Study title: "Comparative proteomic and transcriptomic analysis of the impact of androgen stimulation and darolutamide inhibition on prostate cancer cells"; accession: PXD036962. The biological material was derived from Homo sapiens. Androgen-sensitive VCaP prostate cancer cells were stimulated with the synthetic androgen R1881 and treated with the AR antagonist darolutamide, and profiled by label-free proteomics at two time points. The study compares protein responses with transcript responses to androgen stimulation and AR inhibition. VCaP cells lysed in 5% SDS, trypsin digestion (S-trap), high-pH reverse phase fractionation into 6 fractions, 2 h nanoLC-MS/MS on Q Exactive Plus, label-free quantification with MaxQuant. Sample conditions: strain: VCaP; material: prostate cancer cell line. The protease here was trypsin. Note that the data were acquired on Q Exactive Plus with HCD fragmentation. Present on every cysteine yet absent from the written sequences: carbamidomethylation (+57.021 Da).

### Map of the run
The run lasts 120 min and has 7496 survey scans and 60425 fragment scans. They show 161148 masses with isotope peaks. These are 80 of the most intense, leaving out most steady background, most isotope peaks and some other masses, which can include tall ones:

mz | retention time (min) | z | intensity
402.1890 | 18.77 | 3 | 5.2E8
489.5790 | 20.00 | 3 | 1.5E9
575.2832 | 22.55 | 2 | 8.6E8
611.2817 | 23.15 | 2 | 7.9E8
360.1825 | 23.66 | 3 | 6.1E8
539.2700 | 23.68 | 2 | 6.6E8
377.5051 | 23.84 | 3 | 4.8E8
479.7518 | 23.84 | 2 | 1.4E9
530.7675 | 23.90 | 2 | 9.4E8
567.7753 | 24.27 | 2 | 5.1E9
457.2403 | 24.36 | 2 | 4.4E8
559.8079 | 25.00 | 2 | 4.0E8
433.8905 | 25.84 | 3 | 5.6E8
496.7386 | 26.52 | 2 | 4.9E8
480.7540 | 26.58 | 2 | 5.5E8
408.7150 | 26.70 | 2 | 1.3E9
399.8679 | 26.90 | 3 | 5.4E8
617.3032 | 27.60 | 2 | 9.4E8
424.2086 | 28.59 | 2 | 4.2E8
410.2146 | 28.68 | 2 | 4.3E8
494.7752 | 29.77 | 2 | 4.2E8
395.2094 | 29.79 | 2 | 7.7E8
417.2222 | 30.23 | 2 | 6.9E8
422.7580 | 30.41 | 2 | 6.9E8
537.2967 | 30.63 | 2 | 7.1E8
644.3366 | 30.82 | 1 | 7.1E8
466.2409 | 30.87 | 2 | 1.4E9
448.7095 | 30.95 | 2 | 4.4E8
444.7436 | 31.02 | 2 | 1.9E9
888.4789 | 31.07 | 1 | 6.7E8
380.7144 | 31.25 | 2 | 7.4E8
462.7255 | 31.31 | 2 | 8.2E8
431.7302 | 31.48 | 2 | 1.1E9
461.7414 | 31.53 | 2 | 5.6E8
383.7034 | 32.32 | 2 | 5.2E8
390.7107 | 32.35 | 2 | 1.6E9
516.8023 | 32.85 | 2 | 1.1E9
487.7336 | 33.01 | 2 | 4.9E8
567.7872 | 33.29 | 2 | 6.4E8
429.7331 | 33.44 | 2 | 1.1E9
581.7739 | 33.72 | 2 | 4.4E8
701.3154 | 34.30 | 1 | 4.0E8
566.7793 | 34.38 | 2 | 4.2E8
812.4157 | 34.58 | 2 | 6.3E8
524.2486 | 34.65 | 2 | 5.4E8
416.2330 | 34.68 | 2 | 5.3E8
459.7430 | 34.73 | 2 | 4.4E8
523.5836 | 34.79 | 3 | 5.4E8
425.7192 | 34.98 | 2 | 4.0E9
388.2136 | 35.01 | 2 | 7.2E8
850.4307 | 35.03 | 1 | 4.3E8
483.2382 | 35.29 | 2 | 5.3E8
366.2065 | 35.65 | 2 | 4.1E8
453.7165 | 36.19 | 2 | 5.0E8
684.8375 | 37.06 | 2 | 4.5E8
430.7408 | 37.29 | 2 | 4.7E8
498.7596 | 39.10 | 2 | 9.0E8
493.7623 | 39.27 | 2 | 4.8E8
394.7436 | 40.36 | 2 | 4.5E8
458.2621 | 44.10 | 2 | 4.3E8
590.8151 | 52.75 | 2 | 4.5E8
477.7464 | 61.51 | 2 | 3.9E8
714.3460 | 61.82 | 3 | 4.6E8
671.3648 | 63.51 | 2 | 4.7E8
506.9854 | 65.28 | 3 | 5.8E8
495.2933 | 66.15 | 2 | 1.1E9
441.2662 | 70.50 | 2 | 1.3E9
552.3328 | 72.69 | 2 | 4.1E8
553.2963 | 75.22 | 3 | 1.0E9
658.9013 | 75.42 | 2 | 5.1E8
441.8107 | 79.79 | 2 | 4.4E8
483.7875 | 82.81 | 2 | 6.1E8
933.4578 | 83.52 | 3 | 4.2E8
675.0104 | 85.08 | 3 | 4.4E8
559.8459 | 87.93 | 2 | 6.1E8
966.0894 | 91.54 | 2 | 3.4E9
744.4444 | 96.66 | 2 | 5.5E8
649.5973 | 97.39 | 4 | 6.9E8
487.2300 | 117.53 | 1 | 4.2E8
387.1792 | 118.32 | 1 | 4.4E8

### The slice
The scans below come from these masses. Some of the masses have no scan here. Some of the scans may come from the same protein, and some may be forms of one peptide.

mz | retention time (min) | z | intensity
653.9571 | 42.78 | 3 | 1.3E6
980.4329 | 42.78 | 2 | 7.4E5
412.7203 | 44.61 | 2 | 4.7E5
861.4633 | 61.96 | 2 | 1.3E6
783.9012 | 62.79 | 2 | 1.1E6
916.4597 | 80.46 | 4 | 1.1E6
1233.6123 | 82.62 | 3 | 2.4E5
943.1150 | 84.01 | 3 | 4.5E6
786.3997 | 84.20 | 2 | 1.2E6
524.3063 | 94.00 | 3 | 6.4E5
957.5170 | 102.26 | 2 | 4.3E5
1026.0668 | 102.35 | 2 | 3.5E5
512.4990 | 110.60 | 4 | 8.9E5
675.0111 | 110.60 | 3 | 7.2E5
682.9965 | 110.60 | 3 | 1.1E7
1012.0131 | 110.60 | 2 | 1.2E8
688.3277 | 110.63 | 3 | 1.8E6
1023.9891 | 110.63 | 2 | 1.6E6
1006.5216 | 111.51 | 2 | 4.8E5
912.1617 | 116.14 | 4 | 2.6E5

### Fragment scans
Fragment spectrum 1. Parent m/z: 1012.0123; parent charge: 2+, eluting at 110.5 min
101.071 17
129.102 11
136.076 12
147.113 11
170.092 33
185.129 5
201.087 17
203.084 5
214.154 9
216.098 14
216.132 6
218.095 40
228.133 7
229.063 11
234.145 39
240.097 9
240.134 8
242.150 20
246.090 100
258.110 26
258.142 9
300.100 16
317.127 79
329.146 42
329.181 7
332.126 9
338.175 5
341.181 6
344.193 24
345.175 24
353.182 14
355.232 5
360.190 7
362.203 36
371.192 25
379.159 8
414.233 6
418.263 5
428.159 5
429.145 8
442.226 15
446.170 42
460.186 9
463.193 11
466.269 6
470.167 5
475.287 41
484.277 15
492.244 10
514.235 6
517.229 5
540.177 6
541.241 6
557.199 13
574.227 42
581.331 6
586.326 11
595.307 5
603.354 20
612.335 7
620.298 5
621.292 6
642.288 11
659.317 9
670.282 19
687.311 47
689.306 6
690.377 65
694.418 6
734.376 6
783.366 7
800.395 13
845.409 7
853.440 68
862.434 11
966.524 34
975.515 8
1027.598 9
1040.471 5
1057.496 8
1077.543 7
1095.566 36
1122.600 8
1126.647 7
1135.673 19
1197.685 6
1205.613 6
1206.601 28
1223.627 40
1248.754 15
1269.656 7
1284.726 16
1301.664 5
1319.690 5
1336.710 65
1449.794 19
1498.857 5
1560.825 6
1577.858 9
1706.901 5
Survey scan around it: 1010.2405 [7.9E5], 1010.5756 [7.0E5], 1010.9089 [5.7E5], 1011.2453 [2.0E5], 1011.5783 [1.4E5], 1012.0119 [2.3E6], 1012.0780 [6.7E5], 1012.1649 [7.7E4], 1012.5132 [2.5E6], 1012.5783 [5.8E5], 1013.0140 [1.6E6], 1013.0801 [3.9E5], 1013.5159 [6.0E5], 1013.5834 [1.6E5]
Call: NMAEQIIQEIYSQIQSK
Estimated confidence: 0.99
Source protein: Transketolase (TKT, P29401)
Ion assignments: 101.07: immonium Q; 129.10: y1-H2O; 136.08: immonium Y; 147.11: y1; 201.09: int AE; 203.08: int MA; 214.15: int QI-CO; 216.10: int SQ; 216.13: y2-H2O; 218.10: a2; 229.06: b2-NH3; 234.15: y2; 240.10: int EQ-H2O; 242.15: int QI; 246.09: b2; 258.11: int EQ; 300.10: b3-NH3; 317.13: b3; 329.15: int AEQ; 329.18: int SQI; 332.13: int MAE; 344.19: y3-H2O; 345.18: y3-NH3; 353.18: int EQI-H2O; 355.23: int QII; 362.20: y3; 371.19: int EQI; 379.16: int YSQ; 428.16: b4-H2O; 429.15: b4-NH3; 442.23: int AEQI; 446.17: b4; 460.19: int MAEQ; 475.29: y4; 484.28: int EQII; 492.24: int IYSQ; 557.20: b5-NH3; 574.23: b5; 659.32: a6; 670.28: b6-NH3; 687.31: b6; 690.38: y6; 783.37: b7-NH3; 800.40: b7; 853.44: y7; 966.52: y8; 1040.47: b9-NH3; 1057.50: b9; 1095.57: y9; 1205.61: y10-H2O; 1206.60: y10-NH3; 1223.63: y10; 1319.69: y11-NH3; 1336.71: y11; 1449.79: y12; 1560.83: y13-NH3; 1577.86: y13; 1706.90: y14
Probable co-eluting peptide: TGVTGPYVLGTGLILYALSK, charge 2, m/z 1012.08; its peaks: 258.14: b3; 418.26: y4; 581.33: y5; 1135.67: y11; 1248.75: y12

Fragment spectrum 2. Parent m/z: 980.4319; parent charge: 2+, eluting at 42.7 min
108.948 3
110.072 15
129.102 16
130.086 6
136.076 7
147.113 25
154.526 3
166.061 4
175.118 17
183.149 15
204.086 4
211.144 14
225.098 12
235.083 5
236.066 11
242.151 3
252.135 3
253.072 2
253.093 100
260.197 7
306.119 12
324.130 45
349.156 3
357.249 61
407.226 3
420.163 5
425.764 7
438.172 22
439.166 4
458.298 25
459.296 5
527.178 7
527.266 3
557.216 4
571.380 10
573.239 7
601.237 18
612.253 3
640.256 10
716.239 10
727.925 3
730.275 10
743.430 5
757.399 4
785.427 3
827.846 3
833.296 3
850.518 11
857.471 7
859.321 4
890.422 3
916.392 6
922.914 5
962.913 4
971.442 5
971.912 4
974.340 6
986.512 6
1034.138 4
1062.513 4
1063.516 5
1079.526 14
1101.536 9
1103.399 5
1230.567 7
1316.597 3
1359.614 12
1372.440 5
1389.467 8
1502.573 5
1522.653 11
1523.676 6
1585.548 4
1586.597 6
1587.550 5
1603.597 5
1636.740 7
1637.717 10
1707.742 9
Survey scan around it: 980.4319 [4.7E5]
Call: DHANYEEDENGDITPIK
Estimated confidence: 0.99
Source protein: M-phase phosphoprotein 6 (MPHOSPH6, Q99547)
Ion assignments: 110.07: immonium H; 129.10: y1-H2O; 130.09: y1-NH3; 136.08: immonium Y; 147.11: y1; 183.15: int PI-CO; 211.14: int PI; 225.10: a2; 235.08: b2-H2O; 253.09: b2; 260.20: y2; 306.12: b3-H2O; 324.13: b3; 357.25: y3; 420.16: b4-H2O; 438.17: b4; 458.30: y4; 571.38: y5; 573.24: a5; 601.24: b5; 730.28: b6; 743.43: y7; 857.47: y8; 859.32: b7; 922.91: y16++; 971.44: p-H2O++; 971.91: p-NH3++; 974.34: b8; 986.51: y9; 1101.54: y10; 1103.40: b9; 1230.57: y11; 1359.61: y12; 1372.44: b12-NH3; 1389.47: b12; 1502.57: b13; 1586.60: b14-NH3; 1603.60: b14; 1636.74: y14; 1707.74: y15

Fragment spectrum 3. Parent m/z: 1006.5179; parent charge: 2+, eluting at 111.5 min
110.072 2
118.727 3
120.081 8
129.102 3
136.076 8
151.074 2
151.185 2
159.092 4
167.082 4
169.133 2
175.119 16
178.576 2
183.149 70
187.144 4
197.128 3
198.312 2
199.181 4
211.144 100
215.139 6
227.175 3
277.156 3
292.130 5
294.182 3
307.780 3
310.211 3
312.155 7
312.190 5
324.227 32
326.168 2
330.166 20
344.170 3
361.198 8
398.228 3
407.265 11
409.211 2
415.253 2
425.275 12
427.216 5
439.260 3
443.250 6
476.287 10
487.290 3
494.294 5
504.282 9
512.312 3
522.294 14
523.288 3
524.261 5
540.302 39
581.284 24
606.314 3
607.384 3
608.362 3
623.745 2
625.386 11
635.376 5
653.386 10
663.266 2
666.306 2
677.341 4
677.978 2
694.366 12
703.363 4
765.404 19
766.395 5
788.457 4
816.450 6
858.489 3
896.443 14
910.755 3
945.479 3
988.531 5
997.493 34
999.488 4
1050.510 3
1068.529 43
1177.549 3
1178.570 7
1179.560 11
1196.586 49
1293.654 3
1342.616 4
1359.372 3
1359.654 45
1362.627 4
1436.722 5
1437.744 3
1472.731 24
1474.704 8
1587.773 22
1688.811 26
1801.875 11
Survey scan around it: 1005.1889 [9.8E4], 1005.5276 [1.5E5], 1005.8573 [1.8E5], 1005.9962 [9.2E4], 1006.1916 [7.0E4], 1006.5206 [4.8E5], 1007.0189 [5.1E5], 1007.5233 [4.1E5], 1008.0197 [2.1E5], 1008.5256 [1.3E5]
Call: PLLTDLYQATMALGYWR
Estimated confidence: 0.99
Source protein: Nicotinate phosphoribosyltransferase (NAPRT, Q6XQN6)
Ion assignments: 136.08: immonium Y; 159.09: immonium W; 175.12: y1; 183.15: a2; 187.14: int LT-CO; 197.13: int LT-H2O; 199.18: int LL-CO; 211.14: b2; 215.14: int LT; 227.18: int LL; 277.16: int LY; 292.13: int YQ; 312.16: int LTD-H2O; 324.23: b3; 330.17: int LTD; 344.17: y2-NH3; 361.20: y2; 407.27: b4-H2O; 425.28: b4; 443.25: int LLTD; 522.29: b5-H2O; 524.26: y3; 540.30: b5; 581.28: y4; 635.38: b6-H2O; 653.39: b6; 677.34: y5-NH3; 694.37: y5; 765.40: y6; 788.46: a7; 816.45: b7; 896.44: y7; 997.49: y8; 1050.51: y9-H2O; 1068.53: y9; 1178.57: y10-H2O; 1179.56: y10-NH3; 1196.59: y10; 1342.62: y11-NH3; 1359.65: y11; 1472.73: y12; 1587.77: y13; 1688.81: y14

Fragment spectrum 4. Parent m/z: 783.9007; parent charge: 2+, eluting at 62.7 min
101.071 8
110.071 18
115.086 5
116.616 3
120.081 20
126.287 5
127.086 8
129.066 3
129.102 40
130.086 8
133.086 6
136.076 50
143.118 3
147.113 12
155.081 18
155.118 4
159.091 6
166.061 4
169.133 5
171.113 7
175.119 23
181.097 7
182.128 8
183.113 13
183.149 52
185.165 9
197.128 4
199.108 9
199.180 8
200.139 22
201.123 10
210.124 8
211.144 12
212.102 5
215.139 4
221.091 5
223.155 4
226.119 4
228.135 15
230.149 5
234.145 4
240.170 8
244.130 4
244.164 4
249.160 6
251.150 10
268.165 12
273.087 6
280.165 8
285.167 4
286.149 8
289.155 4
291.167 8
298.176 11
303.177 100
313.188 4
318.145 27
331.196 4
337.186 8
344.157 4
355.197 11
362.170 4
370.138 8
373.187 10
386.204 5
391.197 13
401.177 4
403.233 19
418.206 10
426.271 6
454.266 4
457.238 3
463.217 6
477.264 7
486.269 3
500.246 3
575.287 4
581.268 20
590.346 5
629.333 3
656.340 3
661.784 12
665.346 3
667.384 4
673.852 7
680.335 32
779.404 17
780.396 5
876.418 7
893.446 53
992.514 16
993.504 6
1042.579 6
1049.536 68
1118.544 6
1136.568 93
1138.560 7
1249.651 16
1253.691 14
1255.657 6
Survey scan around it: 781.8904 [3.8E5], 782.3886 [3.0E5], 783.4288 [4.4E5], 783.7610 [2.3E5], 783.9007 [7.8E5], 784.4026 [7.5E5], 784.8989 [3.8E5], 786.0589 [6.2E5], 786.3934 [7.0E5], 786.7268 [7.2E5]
Call: YGPLSGVNVVYDQR
Estimated confidence: 0.99
Source protein: Transformer-2 protein homolog alpha (TRA2A, Q13595)
Ion assignments: 101.07: immonium Q; 127.09: int GP-CO; 136.08: immonium Y; 155.08: int GP; 175.12: y1; 183.11: int LS-H2O; 183.15: int PL-CO; 201.12: int LS; 211.14: int PL; 221.09: b2; 226.12: int SGV-H2O; 244.13: int SGV; 268.17: int GPL; 280.17: int PLS-H2O; 285.17: y2-H2O; 286.15: y2-NH3; 298.18: int PLS; 303.18: y2; 313.19: int VNV; 318.15: b3; 355.20: int GPLS; 401.18: y3-NH3; 418.21: y3; 454.27: int PLSGV; 500.25: b5-H2O; 575.29: b6; 581.27: y4; 656.34: b7-H2O; 665.35: y12-NH3++; 673.85: y12++; 680.34: y5; 779.40: y6; 876.42: y7-NH3; 893.45: y7; 992.51: y8; 1049.54: y9; 1136.57: y10; 1249.65: y11

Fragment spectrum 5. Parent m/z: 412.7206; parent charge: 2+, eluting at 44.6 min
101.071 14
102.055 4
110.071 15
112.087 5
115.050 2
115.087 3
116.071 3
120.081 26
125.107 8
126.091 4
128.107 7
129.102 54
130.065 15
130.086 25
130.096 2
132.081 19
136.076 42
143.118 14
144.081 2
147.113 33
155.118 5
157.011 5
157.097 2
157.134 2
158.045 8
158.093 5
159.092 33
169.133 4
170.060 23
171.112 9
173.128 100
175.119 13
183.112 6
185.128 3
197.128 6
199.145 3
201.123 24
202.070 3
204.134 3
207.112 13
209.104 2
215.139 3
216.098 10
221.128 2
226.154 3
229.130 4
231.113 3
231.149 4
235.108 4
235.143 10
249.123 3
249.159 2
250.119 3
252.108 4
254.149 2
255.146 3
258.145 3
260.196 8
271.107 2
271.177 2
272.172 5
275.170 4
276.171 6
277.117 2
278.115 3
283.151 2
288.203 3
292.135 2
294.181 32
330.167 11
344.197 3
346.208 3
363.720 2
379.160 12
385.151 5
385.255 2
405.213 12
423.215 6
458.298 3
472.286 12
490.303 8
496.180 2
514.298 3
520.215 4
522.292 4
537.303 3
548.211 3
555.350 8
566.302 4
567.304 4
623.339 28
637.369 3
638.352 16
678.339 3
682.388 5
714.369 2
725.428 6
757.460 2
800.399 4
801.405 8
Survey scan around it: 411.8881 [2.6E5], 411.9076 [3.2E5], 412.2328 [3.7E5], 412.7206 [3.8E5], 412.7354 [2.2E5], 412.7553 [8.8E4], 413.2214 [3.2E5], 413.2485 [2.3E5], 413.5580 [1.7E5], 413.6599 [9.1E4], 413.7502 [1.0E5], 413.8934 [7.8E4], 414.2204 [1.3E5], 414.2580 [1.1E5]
Call: ISGLCFK
Estimated confidence: 0.70
Source protein: Otogelin-like protein (OTOGL, Q3ZCN5), if the peptide is right
Ion assignments: 120.08: immonium F; 129.10: y1-H2O; 130.09: y1-NH3; 147.11: y1; 173.13: a2; 183.11: b2-H2O; 201.12: b2; 258.15: b3; 276.17: y2-H2O; 294.18: y2

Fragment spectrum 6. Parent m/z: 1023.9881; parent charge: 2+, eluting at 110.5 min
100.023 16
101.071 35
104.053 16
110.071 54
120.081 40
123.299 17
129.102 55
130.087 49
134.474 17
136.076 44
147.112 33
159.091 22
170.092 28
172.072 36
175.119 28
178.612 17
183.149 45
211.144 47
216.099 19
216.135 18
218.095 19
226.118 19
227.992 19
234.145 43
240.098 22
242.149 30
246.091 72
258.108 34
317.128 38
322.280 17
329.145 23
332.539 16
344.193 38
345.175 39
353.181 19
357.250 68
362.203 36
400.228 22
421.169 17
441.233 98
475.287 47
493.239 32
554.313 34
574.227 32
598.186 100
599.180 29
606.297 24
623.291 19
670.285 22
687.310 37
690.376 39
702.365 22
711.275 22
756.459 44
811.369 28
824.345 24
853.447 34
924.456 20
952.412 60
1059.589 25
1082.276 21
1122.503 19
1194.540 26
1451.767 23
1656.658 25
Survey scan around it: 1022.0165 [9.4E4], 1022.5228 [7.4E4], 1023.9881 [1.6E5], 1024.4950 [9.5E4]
Against scan 1, this peptide measures about 23.95 Da heavier. The peaks in common include scan 1's b2, b3, y1, y2, y3, y4, y6 and y7. Shifted by that mass: that scan's b5 to 598.19, b6 to 711.28.
Call: NMAEQIIQEIYSQIQSK, carrying an aluminium ion in place of three protons (+23.958 Da) at an undetermined site
Estimated confidence: 0.90
Source protein: Transketolase (TKT, P29401)
Ion assignments: 101.07: immonium Q; 104.05: immonium M; 129.10: y1-H2O; 130.09: y1-NH3; 136.08: immonium Y; 147.11: y1; 216.14: y2-H2O; 218.10: a2; 234.15: y2; 246.09: b2; 317.13: b3; 344.19: y3-H2O; 345.18: y3-NH3; 362.20: y3; 475.29: y4; 598.19: b5; 690.38: y6; 711.28: b6; 853.45: y7; 952.41: b8; 1194.54: b10

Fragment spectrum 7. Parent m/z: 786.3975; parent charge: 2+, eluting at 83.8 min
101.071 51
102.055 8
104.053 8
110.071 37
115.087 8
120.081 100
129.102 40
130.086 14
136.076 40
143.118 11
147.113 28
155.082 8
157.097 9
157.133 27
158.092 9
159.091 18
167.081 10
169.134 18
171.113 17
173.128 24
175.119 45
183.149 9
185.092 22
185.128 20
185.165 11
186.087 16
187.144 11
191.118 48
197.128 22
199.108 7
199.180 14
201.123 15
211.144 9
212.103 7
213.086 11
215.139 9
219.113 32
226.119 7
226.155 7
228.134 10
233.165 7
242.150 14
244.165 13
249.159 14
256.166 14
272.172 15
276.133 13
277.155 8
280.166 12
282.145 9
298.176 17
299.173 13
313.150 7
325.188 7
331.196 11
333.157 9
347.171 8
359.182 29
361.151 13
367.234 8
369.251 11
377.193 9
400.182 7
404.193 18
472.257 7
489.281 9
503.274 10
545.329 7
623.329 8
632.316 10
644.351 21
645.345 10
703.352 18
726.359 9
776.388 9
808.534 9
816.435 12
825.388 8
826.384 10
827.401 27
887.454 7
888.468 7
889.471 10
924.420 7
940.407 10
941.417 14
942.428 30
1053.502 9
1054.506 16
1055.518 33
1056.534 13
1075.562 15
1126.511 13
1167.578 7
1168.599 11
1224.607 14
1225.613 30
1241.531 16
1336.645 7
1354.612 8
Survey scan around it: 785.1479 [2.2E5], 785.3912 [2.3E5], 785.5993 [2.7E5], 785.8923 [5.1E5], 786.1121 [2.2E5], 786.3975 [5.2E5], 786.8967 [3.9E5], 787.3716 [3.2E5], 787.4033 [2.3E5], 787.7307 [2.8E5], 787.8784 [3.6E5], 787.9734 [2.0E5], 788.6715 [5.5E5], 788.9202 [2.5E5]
Call: AFQGLLDTYSVW[+15.9949]R
Estimated confidence: 0.90
Source protein: Nicotinate phosphoribosyltransferase (NAPRT, Q6XQN6)
Ion assignments: 101.07: immonium Q; 120.08: immonium F; 136.08: immonium Y; 158.09: y1-NH3; 159.09: immonium W; 175.12: y1; 191.12: a2; 219.11: b2; 299.17: int QGL; 333.16: int FQG; 347.17: b3; 359.18: y2-H2O; 377.19: y2; 404.19: b4; 726.36: y5; 827.40: y6; 924.42: y7-H2O; 942.43: y7; 1055.52: y8; 1168.60: y9; 1225.61: y10; 1336.65: y11-NH3

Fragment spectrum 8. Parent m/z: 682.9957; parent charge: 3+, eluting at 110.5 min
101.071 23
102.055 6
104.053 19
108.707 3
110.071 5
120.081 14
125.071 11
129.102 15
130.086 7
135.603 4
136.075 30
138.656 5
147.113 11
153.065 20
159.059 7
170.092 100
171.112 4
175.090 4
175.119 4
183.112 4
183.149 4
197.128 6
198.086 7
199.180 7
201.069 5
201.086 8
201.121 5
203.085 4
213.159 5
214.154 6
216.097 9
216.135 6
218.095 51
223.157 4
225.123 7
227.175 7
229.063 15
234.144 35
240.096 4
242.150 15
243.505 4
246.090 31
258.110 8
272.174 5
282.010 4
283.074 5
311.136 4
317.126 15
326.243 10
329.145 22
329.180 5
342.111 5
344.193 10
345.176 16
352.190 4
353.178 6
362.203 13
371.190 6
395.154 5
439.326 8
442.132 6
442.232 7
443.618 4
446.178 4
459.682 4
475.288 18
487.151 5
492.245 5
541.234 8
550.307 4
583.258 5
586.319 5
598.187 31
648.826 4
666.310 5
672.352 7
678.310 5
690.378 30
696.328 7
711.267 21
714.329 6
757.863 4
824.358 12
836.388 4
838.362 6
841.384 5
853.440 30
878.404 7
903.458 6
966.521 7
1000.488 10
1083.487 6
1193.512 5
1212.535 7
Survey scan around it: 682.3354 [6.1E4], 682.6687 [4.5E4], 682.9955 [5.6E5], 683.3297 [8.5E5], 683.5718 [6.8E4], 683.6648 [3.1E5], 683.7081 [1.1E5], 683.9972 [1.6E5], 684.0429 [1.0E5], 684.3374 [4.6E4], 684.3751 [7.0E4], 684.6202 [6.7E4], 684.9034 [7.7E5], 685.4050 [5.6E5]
Same neutral mass as scan 6, at another charge and at about the same time. The peaks in common include scan 6's b5, b6, y1, y2, y3, y4, y6 and y7.
Call: NMAEQIIQEIYSQIQSK + an aluminium ion in place of three protons (+23.958 Da) (site open)
Estimated confidence: 0.90
Source protein: Transketolase (TKT, P29401)
Ion assignments: 101.07: immonium Q; 102.06: immonium E; 104.05: immonium M; 129.10: y1-H2O; 130.09: y1-NH3; 136.08: immonium Y; 147.11: y1; 175.09: int MA-CO; 198.09: int SQ-H2O; 199.18: int II-CO; 203.09: int MA; 214.15: int QI-CO; 216.10: int SQ; 216.14: y2-H2O; 218.10: a2; 227.18: int II; 229.06: b2-NH3; 234.14: y2; 240.10: int QE-H2O; 242.15: int QI; 246.09: b2; 258.11: int QE; 317.13: b3; 329.18: int SQI; 344.19: y3-H2O; 345.18: y3-NH3; 353.18: int IQE-H2O; 362.20: y3; 371.19: int IQE; 475.29: y4; 492.25: int IYSQ; 586.32: y5-NH3; 598.19: b5; 690.38: y6; 711.27: b6; 824.36: b7; 853.44: y7; 966.52: y8

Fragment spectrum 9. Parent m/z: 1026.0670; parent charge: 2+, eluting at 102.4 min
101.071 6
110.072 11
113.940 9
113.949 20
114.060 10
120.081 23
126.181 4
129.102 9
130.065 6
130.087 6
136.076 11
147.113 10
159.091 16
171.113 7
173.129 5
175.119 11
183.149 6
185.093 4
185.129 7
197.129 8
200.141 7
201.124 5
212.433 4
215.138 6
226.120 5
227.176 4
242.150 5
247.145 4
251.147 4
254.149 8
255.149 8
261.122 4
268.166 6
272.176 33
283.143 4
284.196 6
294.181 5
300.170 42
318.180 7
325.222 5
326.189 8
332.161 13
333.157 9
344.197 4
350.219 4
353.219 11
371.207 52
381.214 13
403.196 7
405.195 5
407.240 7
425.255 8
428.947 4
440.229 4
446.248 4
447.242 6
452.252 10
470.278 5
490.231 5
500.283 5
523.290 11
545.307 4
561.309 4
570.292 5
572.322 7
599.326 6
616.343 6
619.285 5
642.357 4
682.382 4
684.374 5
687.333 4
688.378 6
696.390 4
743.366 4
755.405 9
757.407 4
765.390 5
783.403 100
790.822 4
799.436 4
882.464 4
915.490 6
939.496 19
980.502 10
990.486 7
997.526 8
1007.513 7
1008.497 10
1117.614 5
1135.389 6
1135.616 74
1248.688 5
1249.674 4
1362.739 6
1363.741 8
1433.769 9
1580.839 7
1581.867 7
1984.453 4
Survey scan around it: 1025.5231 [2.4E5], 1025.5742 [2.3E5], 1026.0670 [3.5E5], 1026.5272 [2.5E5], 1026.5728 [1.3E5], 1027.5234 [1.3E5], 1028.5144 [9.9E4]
Call: WLAVFANLPVGVPYAASFK at M+1
Estimated confidence: 0.99
Source protein: Sphingolipid delta(4)-desaturase/C4-monooxygenase DES2 (DEGS2, Q6QHC5)
Ion assignments: 120.08: immonium F; 129.10: y1-H2O; 130.09: y1-NH3; 136.08: immonium Y; 147.11: y1; 159.09: immonium W; 171.11: int AV; 185.13: int LA; 197.13: int PV; 247.15: int VF; 254.15: int PVG; 261.12: int PY; 272.18: a2; 284.20: int LAV; 294.18: y2; 300.17: b2; 318.18: int AVF; 332.16: int PYA; 333.16: int FAN; 353.22: int PVGV; 371.21: b3; 381.21: y3; 403.20: int PYAA; 452.25: y4; 470.28: b4; 490.23: int PYAAS; 523.29: y5; 599.33: b5-H2O; 616.34: y12-NH3++; 688.38: b6; 765.39: y7-H2O; 783.40: y7; 882.46: y8; 939.50: y9; 1117.61: y11-H2O; 1135.62: y11; 1248.69: y12; 1362.74: y13; 1363.74: y13 isotope; 1433.77: y14; 1580.84: y15; 1581.87: b15-NH3

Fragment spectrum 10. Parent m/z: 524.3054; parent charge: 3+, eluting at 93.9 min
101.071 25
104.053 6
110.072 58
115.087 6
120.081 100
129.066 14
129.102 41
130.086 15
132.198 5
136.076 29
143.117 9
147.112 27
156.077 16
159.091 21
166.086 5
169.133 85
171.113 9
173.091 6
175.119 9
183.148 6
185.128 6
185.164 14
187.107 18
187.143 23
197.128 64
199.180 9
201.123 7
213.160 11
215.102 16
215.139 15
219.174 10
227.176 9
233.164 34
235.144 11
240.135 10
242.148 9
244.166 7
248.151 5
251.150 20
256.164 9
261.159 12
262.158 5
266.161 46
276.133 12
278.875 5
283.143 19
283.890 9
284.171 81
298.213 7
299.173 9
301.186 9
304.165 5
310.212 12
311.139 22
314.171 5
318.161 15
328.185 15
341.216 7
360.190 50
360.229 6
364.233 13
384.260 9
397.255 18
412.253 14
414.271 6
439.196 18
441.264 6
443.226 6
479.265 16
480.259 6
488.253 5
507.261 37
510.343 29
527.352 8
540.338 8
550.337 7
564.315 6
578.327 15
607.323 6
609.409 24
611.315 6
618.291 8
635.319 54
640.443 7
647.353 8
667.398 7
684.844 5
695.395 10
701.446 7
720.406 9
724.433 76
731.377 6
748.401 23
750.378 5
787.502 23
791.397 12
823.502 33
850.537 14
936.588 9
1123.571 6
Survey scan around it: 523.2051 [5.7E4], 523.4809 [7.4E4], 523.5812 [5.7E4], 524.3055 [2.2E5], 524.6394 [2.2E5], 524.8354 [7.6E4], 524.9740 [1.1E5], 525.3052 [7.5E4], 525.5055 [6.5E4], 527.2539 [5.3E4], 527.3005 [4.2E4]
Call: PVYFQLVDVLLHK
Estimated confidence: 0.99
Source protein: Importin-13 (IPO13, O94829)
Ion assignments: 101.07: immonium Q; 110.07: immonium H; 120.08: immonium F; 129.10: y1-H2O; 130.09: y1-NH3; 136.08: immonium Y; 147.11: y1; 169.13: a2; 185.16: int LV-CO; 187.11: int VD-CO; 197.13: b2; 199.18: int LL-CO; 213.16: int LV; 215.10: int VD; 227.18: int LL; 242.15: int QL; 251.15: int LH; 266.16: y2-H2O; 276.13: int FQ; 283.14: int YF-CO; 284.17: y2; 311.14: int YF; 314.17: int VDV; 328.19: int LVD; 341.22: int QLV; 360.19: b3; 364.23: int LLH; 397.26: y3; 412.25: y7++; 439.20: int YFQ; 479.27: a4; 507.26: b4; 510.34: y4; 607.32: a5; 609.41: y5; 618.29: b5-NH3; 635.32: b5; 720.41: a6; 724.43: y6; 731.38: b6-NH3; 748.40: b6; 823.50: y7; 936.59: y8

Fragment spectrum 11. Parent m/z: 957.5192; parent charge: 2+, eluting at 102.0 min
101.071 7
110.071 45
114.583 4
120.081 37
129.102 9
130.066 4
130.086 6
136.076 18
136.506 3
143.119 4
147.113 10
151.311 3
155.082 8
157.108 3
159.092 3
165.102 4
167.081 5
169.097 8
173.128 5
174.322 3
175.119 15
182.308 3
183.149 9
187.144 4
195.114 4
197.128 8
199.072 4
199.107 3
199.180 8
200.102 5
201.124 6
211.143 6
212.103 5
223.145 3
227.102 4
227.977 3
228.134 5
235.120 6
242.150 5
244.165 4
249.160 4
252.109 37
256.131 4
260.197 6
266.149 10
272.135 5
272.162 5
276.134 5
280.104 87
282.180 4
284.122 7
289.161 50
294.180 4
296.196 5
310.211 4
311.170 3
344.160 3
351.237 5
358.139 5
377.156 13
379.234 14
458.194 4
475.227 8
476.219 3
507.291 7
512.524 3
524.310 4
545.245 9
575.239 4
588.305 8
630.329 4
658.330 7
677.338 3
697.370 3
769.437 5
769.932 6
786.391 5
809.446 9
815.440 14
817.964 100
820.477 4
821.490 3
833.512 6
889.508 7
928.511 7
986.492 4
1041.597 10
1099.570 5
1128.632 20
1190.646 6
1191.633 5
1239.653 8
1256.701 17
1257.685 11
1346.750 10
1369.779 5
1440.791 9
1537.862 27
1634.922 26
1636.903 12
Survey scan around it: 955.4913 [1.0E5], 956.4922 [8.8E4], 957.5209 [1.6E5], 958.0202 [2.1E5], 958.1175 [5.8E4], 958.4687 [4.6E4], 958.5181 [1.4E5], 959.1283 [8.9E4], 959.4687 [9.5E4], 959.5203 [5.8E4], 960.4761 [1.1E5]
Call: [+27.9949]-GGHPPAIQSLINLLADNR
Estimated confidence: 0.80
Source protein: Nuclear receptor coactivator 5 (NCOA5, Q9HCD5), if the peptide is right
Ion assignments: 101.07: immonium Q; 110.07: immonium H; 157.11: y1-H2O; 169.10: int PA; 173.13: int SL-CO; 175.12: y1; 195.11: int PP; 201.12: int SL; 228.13: int IN; 235.12: int HP; 242.15: int IQ; 252.11: a3; 266.15: int PPA; 272.14: y2-NH3; 280.10: b3; 282.18: int PAI; 289.16: y2; 377.16: b4; 379.23: int PPAI; 458.19: y4-NH3; 475.23: y4; 507.29: int PPAIQ; 545.25: b6; 588.31: y5; 658.33: b7; 769.44: y14++; 769.93: y14++ isotope; 786.39: b8; 809.45: y15-NH3++; 815.44: y7; 817.96: y15++; 928.51: y8; 986.49: b10; 1041.60: y9; 1099.57: b11; 1128.63: y10; 1239.65: y11-NH3; 1256.70: y11; 1369.78: y12; 1440.79: y13; 1537.86: y14; 1634.92: y15

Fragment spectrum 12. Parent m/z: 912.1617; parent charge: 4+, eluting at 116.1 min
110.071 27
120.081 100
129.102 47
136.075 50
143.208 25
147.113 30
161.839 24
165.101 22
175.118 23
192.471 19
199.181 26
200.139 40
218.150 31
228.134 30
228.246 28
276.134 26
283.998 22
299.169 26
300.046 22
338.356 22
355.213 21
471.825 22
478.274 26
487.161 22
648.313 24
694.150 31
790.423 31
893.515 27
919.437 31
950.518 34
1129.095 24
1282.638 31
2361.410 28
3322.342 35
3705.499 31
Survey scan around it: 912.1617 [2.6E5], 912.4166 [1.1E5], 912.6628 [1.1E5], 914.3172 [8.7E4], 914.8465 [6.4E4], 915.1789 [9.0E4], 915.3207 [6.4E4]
Call: unassigned

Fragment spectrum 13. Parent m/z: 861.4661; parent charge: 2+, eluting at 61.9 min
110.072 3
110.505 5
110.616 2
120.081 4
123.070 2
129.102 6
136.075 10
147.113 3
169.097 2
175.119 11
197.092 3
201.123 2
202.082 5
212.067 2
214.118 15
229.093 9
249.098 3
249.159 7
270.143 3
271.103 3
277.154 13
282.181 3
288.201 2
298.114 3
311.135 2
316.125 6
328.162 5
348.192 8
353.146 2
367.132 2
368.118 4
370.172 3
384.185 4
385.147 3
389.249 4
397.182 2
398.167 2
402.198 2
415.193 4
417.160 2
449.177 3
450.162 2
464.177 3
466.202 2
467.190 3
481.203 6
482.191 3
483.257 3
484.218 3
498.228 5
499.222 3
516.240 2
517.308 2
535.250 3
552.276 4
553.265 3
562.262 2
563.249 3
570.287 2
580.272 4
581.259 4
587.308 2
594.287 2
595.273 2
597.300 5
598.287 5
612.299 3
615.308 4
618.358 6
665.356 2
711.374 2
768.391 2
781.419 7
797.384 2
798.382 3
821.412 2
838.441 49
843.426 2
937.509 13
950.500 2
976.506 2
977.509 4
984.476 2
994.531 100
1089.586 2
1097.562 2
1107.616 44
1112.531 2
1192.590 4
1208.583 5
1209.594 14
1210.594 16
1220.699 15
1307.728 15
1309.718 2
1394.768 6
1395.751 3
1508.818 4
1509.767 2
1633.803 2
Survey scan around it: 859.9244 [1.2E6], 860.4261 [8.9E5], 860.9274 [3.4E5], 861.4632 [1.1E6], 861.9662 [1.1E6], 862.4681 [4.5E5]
Call: VNNSSLIGVGYTQTLR
Estimated confidence: 0.99
Source protein: Non-selective voltage-gated ion channel VDAC2 (VDAC2, P45880)
Ion assignments: 136.08: immonium Y; 175.12: y1; 197.09: b2-NH3; 201.12: int SL; 202.08: int NS; 214.12: b2; 229.09: int NN; 288.20: y2; 298.11: int NNS-H2O; 311.14: b3-NH3; 316.13: int NNS; 328.16: b3; 389.25: y3; 397.18: b4-H2O; 398.17: b4-NH3; 402.20: int NSSL; 415.19: b4; 484.22: b5-H2O; 517.31: y4; 597.30: b6-H2O; 598.29: b6-NH3; 615.31: b6; 618.36: y5; 711.37: b7-NH3; 768.39: b8-NH3; 781.42: y6; 821.41: y7-NH3; 838.44: y7; 937.51: y8; 977.51: y9-NH3; 994.53: y9; 1107.62: y10; 1220.70: y11; 1307.73: y12; 1394.77: y13; 1508.82: y14

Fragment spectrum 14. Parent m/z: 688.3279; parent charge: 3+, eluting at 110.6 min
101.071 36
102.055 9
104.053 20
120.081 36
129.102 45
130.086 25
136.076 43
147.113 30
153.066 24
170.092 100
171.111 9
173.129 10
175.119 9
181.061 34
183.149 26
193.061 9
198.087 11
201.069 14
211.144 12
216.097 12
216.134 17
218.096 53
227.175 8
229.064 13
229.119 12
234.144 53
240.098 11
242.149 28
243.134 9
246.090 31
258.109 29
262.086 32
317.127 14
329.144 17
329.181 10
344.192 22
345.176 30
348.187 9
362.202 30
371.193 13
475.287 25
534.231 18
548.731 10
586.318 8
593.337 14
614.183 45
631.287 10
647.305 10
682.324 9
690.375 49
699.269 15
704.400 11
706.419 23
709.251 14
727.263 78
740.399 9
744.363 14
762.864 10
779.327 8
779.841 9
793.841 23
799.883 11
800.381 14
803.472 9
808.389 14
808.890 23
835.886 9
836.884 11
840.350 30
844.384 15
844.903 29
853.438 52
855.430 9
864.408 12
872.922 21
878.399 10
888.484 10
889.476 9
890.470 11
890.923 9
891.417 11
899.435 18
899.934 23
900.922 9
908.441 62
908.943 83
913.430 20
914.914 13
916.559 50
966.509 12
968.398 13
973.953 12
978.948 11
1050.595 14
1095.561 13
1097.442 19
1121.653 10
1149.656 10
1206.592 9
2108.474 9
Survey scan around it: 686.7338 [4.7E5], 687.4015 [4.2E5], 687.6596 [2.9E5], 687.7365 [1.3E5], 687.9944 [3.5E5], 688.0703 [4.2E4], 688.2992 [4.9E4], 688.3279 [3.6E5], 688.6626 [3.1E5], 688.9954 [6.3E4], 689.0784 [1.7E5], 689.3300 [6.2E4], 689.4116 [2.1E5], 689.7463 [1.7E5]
Against scan 8, the neutral mass is about 16.00 Da heavier. The peaks in common include scan 8's y1, y2, y3, y4, y6, y7 and y8. Shifted by that mass: that scan's b2 to 262.09, b5 to 614.18, b6 to 727.26, b7 to 840.35.
Call: NM[+15.9949]AEQIIQEIYSQIQSK plus an aluminium ion in place of three protons (+23.958 Da), site not determined
Estimated confidence: 0.90
Source protein: Transketolase (TKT, P29401)
Ion assignments: 101.07: immonium Q; 102.06: immonium E; 104.05: immonium M; 129.10: y1-H2O; 130.09: y1-NH3; 136.08: immonium Y; 147.11: y1; 198.09: b2-CH4SO; 216.13: y2-H2O; 234.14: y2; 262.09: b2; 329.18: int SQI; 344.19: y3-H2O; 345.18: y3-NH3; 362.20: y3; 371.19: int IQE; 475.29: y4; 586.32: y5-NH3; 614.18: b5; 682.32: p-H2O+++; 690.38: y6; 699.27: a6; 709.25: b6-H2O; 727.26: b6; 840.35: b7; 853.44: y7; 966.51: y8; 968.40: b8; 1095.56: y9; 1097.44: b9; 1206.59: y10-NH3

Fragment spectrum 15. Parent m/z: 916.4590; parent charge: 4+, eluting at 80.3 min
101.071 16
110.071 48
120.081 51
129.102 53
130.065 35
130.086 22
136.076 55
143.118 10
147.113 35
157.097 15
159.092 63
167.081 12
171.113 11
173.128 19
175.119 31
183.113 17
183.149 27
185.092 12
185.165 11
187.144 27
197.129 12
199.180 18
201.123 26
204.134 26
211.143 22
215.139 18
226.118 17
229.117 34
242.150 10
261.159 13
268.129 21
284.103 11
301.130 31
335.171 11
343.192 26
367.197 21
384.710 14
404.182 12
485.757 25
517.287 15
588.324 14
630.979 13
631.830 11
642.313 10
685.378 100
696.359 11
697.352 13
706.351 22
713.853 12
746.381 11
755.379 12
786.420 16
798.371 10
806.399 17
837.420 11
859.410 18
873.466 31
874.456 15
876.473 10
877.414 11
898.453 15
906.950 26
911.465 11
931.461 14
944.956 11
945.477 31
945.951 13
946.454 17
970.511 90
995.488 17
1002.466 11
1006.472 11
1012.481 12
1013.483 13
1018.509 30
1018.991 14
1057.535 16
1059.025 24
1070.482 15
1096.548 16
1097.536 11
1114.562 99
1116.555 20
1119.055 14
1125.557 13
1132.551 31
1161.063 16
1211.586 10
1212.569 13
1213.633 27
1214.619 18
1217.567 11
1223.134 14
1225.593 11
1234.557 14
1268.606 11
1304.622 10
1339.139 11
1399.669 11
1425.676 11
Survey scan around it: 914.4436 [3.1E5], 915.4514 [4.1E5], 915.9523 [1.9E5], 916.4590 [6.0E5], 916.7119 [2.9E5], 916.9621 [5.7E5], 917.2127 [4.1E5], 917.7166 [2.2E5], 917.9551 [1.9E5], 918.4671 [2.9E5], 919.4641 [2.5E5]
Call: LDSPTFHLTLHYPTEHVQFWVGSPSTPAGWVR
Estimated confidence: 0.99
Source protein: Basal cell adhesion molecule (BCAM, P50895)
Ion assignments: 101.07: immonium Q; 110.07: immonium H; 120.08: immonium F; 129.10: int VG-CO; 136.08: immonium Y; 157.10: int VG; 159.09: immonium W; 167.08: int SP-H2O; 175.12: y1; 185.09: int SP; 187.14: int LT-CO; 197.13: int LT-H2O; 201.12: a2; 215.14: int LT; 226.12: int PAG; 229.12: b2; 301.13: int HY; 343.19: y6++; 384.71: y7-H2O++; 485.76: y9++; 517.29: y4; 588.32: y5; 631.83: b11++; 685.38: y6; 706.35: b18+++; 755.38: b19+++; 786.42: y7; 798.37: b7; 873.47: y8; 898.45: b23+++; 911.47: b8; 945.48: b16++; 970.51: y9; 1057.54: y10; 1059.03: b18++; 1096.55: y11-H2O; 1097.54: y11-NH3; 1114.56: y11; 1116.56: y29+++; 1132.55: b19++; 1213.63: y12; 1225.59: b20++

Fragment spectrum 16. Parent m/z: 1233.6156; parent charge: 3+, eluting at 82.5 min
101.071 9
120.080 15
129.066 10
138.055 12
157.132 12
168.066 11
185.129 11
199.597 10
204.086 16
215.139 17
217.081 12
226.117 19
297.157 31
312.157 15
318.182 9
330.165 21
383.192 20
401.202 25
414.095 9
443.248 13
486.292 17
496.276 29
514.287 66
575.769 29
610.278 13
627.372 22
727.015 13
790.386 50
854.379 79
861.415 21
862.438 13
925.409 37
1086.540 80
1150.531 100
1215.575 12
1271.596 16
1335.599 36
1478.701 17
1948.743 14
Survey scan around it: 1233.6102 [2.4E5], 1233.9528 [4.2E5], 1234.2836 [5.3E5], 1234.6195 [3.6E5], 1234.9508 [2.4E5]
Call: ALDTLIQSGPALSHLVSQTTAQMGQPQAPM[+15.9949]GSYQR
Estimated confidence: 0.60
Source protein: Nuclear receptor coactivator 5 (NCOA5, Q9HCD5), if the peptide is right
Ion assignments: 101.07: immonium Q; 157.13: a2; 185.13: b2; 215.14: int TL; 217.08: int DT; 226.12: int QP; 297.16: int PQA; 312.16: int LDT-H2O; 330.17: int LDT; 383.19: b4-H2O; 401.20: b4; 443.25: int LDTL; 486.29: a5; 496.28: b5-H2O; 514.29: b5; 575.77: y10++; 627.37: b6; 790.39: y7-CH4SO; 854.38: y7; 861.42: y8-CH4SO; 925.41: y8; 1150.53: y10; 1335.60: y12

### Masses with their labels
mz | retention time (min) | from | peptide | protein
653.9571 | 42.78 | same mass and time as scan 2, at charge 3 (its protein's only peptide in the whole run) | DHANYEEDENGDITPIK | MPHOSPH6 (rests on one peptide)
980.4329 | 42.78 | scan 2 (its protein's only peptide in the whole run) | DHANYEEDENGDITPIK | MPHOSPH6 (rests on one peptide)
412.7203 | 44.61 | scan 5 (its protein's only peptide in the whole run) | ISGLCFK (uncertain) | OTOGL, if the peptide is right (rests on one peptide)
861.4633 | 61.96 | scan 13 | VNNSSLIGVGYTQTLR | VDAC2
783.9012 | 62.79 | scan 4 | YGPLSGVNVVYDQR | TRA2A
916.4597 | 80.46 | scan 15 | LDSPTFHLTLHYPTEHVQFWVGSPSTPAGWVR | BCAM
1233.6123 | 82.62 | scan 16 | ALDTLIQSGPALSHLVSQTTAQMGQPQAPM[+15.9949]GSYQR (uncertain) | NCOA5, if the peptide is right
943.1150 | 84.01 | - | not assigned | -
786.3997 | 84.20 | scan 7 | AFQGLLDTYSVW[+15.9949]R | NAPRT
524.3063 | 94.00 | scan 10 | PVYFQLVDVLLHK | IPO13
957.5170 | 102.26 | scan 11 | [+27.9949]-GGHPPAIQSLINLLADNR (uncertain) | NCOA5, if the peptide is right
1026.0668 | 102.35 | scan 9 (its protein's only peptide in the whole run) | WLAVFANLPVGVPYAASFK at M+1 | DEGS2 (rests on one peptide)
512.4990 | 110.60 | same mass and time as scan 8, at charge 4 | NMAEQIIQEIYSQIQSK plus an aluminium ion in place of three protons (+23.958 Da), site not determined | TKT
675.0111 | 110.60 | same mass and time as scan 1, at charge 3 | NMAEQIIQEIYSQIQSK | TKT
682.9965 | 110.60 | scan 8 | NMAEQIIQEIYSQIQSK and an aluminium ion in place of three protons (+23.958 Da), position not fixed by the fragments | TKT
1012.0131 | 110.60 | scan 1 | NMAEQIIQEIYSQIQSK | TKT
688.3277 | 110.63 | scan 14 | NM[+15.9949]AEQIIQEIYSQIQSK, carrying an aluminium ion in place of three protons (+23.958 Da) at an undetermined site | TKT
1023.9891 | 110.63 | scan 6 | NMAEQIIQEIYSQIQSK with an aluminium ion in place of three protons (+23.958 Da) (unlocalised) | TKT
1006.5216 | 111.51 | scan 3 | PLLTDLYQATMALGYWR | NAPRT
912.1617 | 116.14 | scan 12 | not assigned | -

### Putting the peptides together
- Scans 3 and 7: 2 peptides of Nicotinate phosphoribosyltransferase (NAPRT, Q6XQN6). These scans cover residues 15-31 and 282-294 of its 538 residues.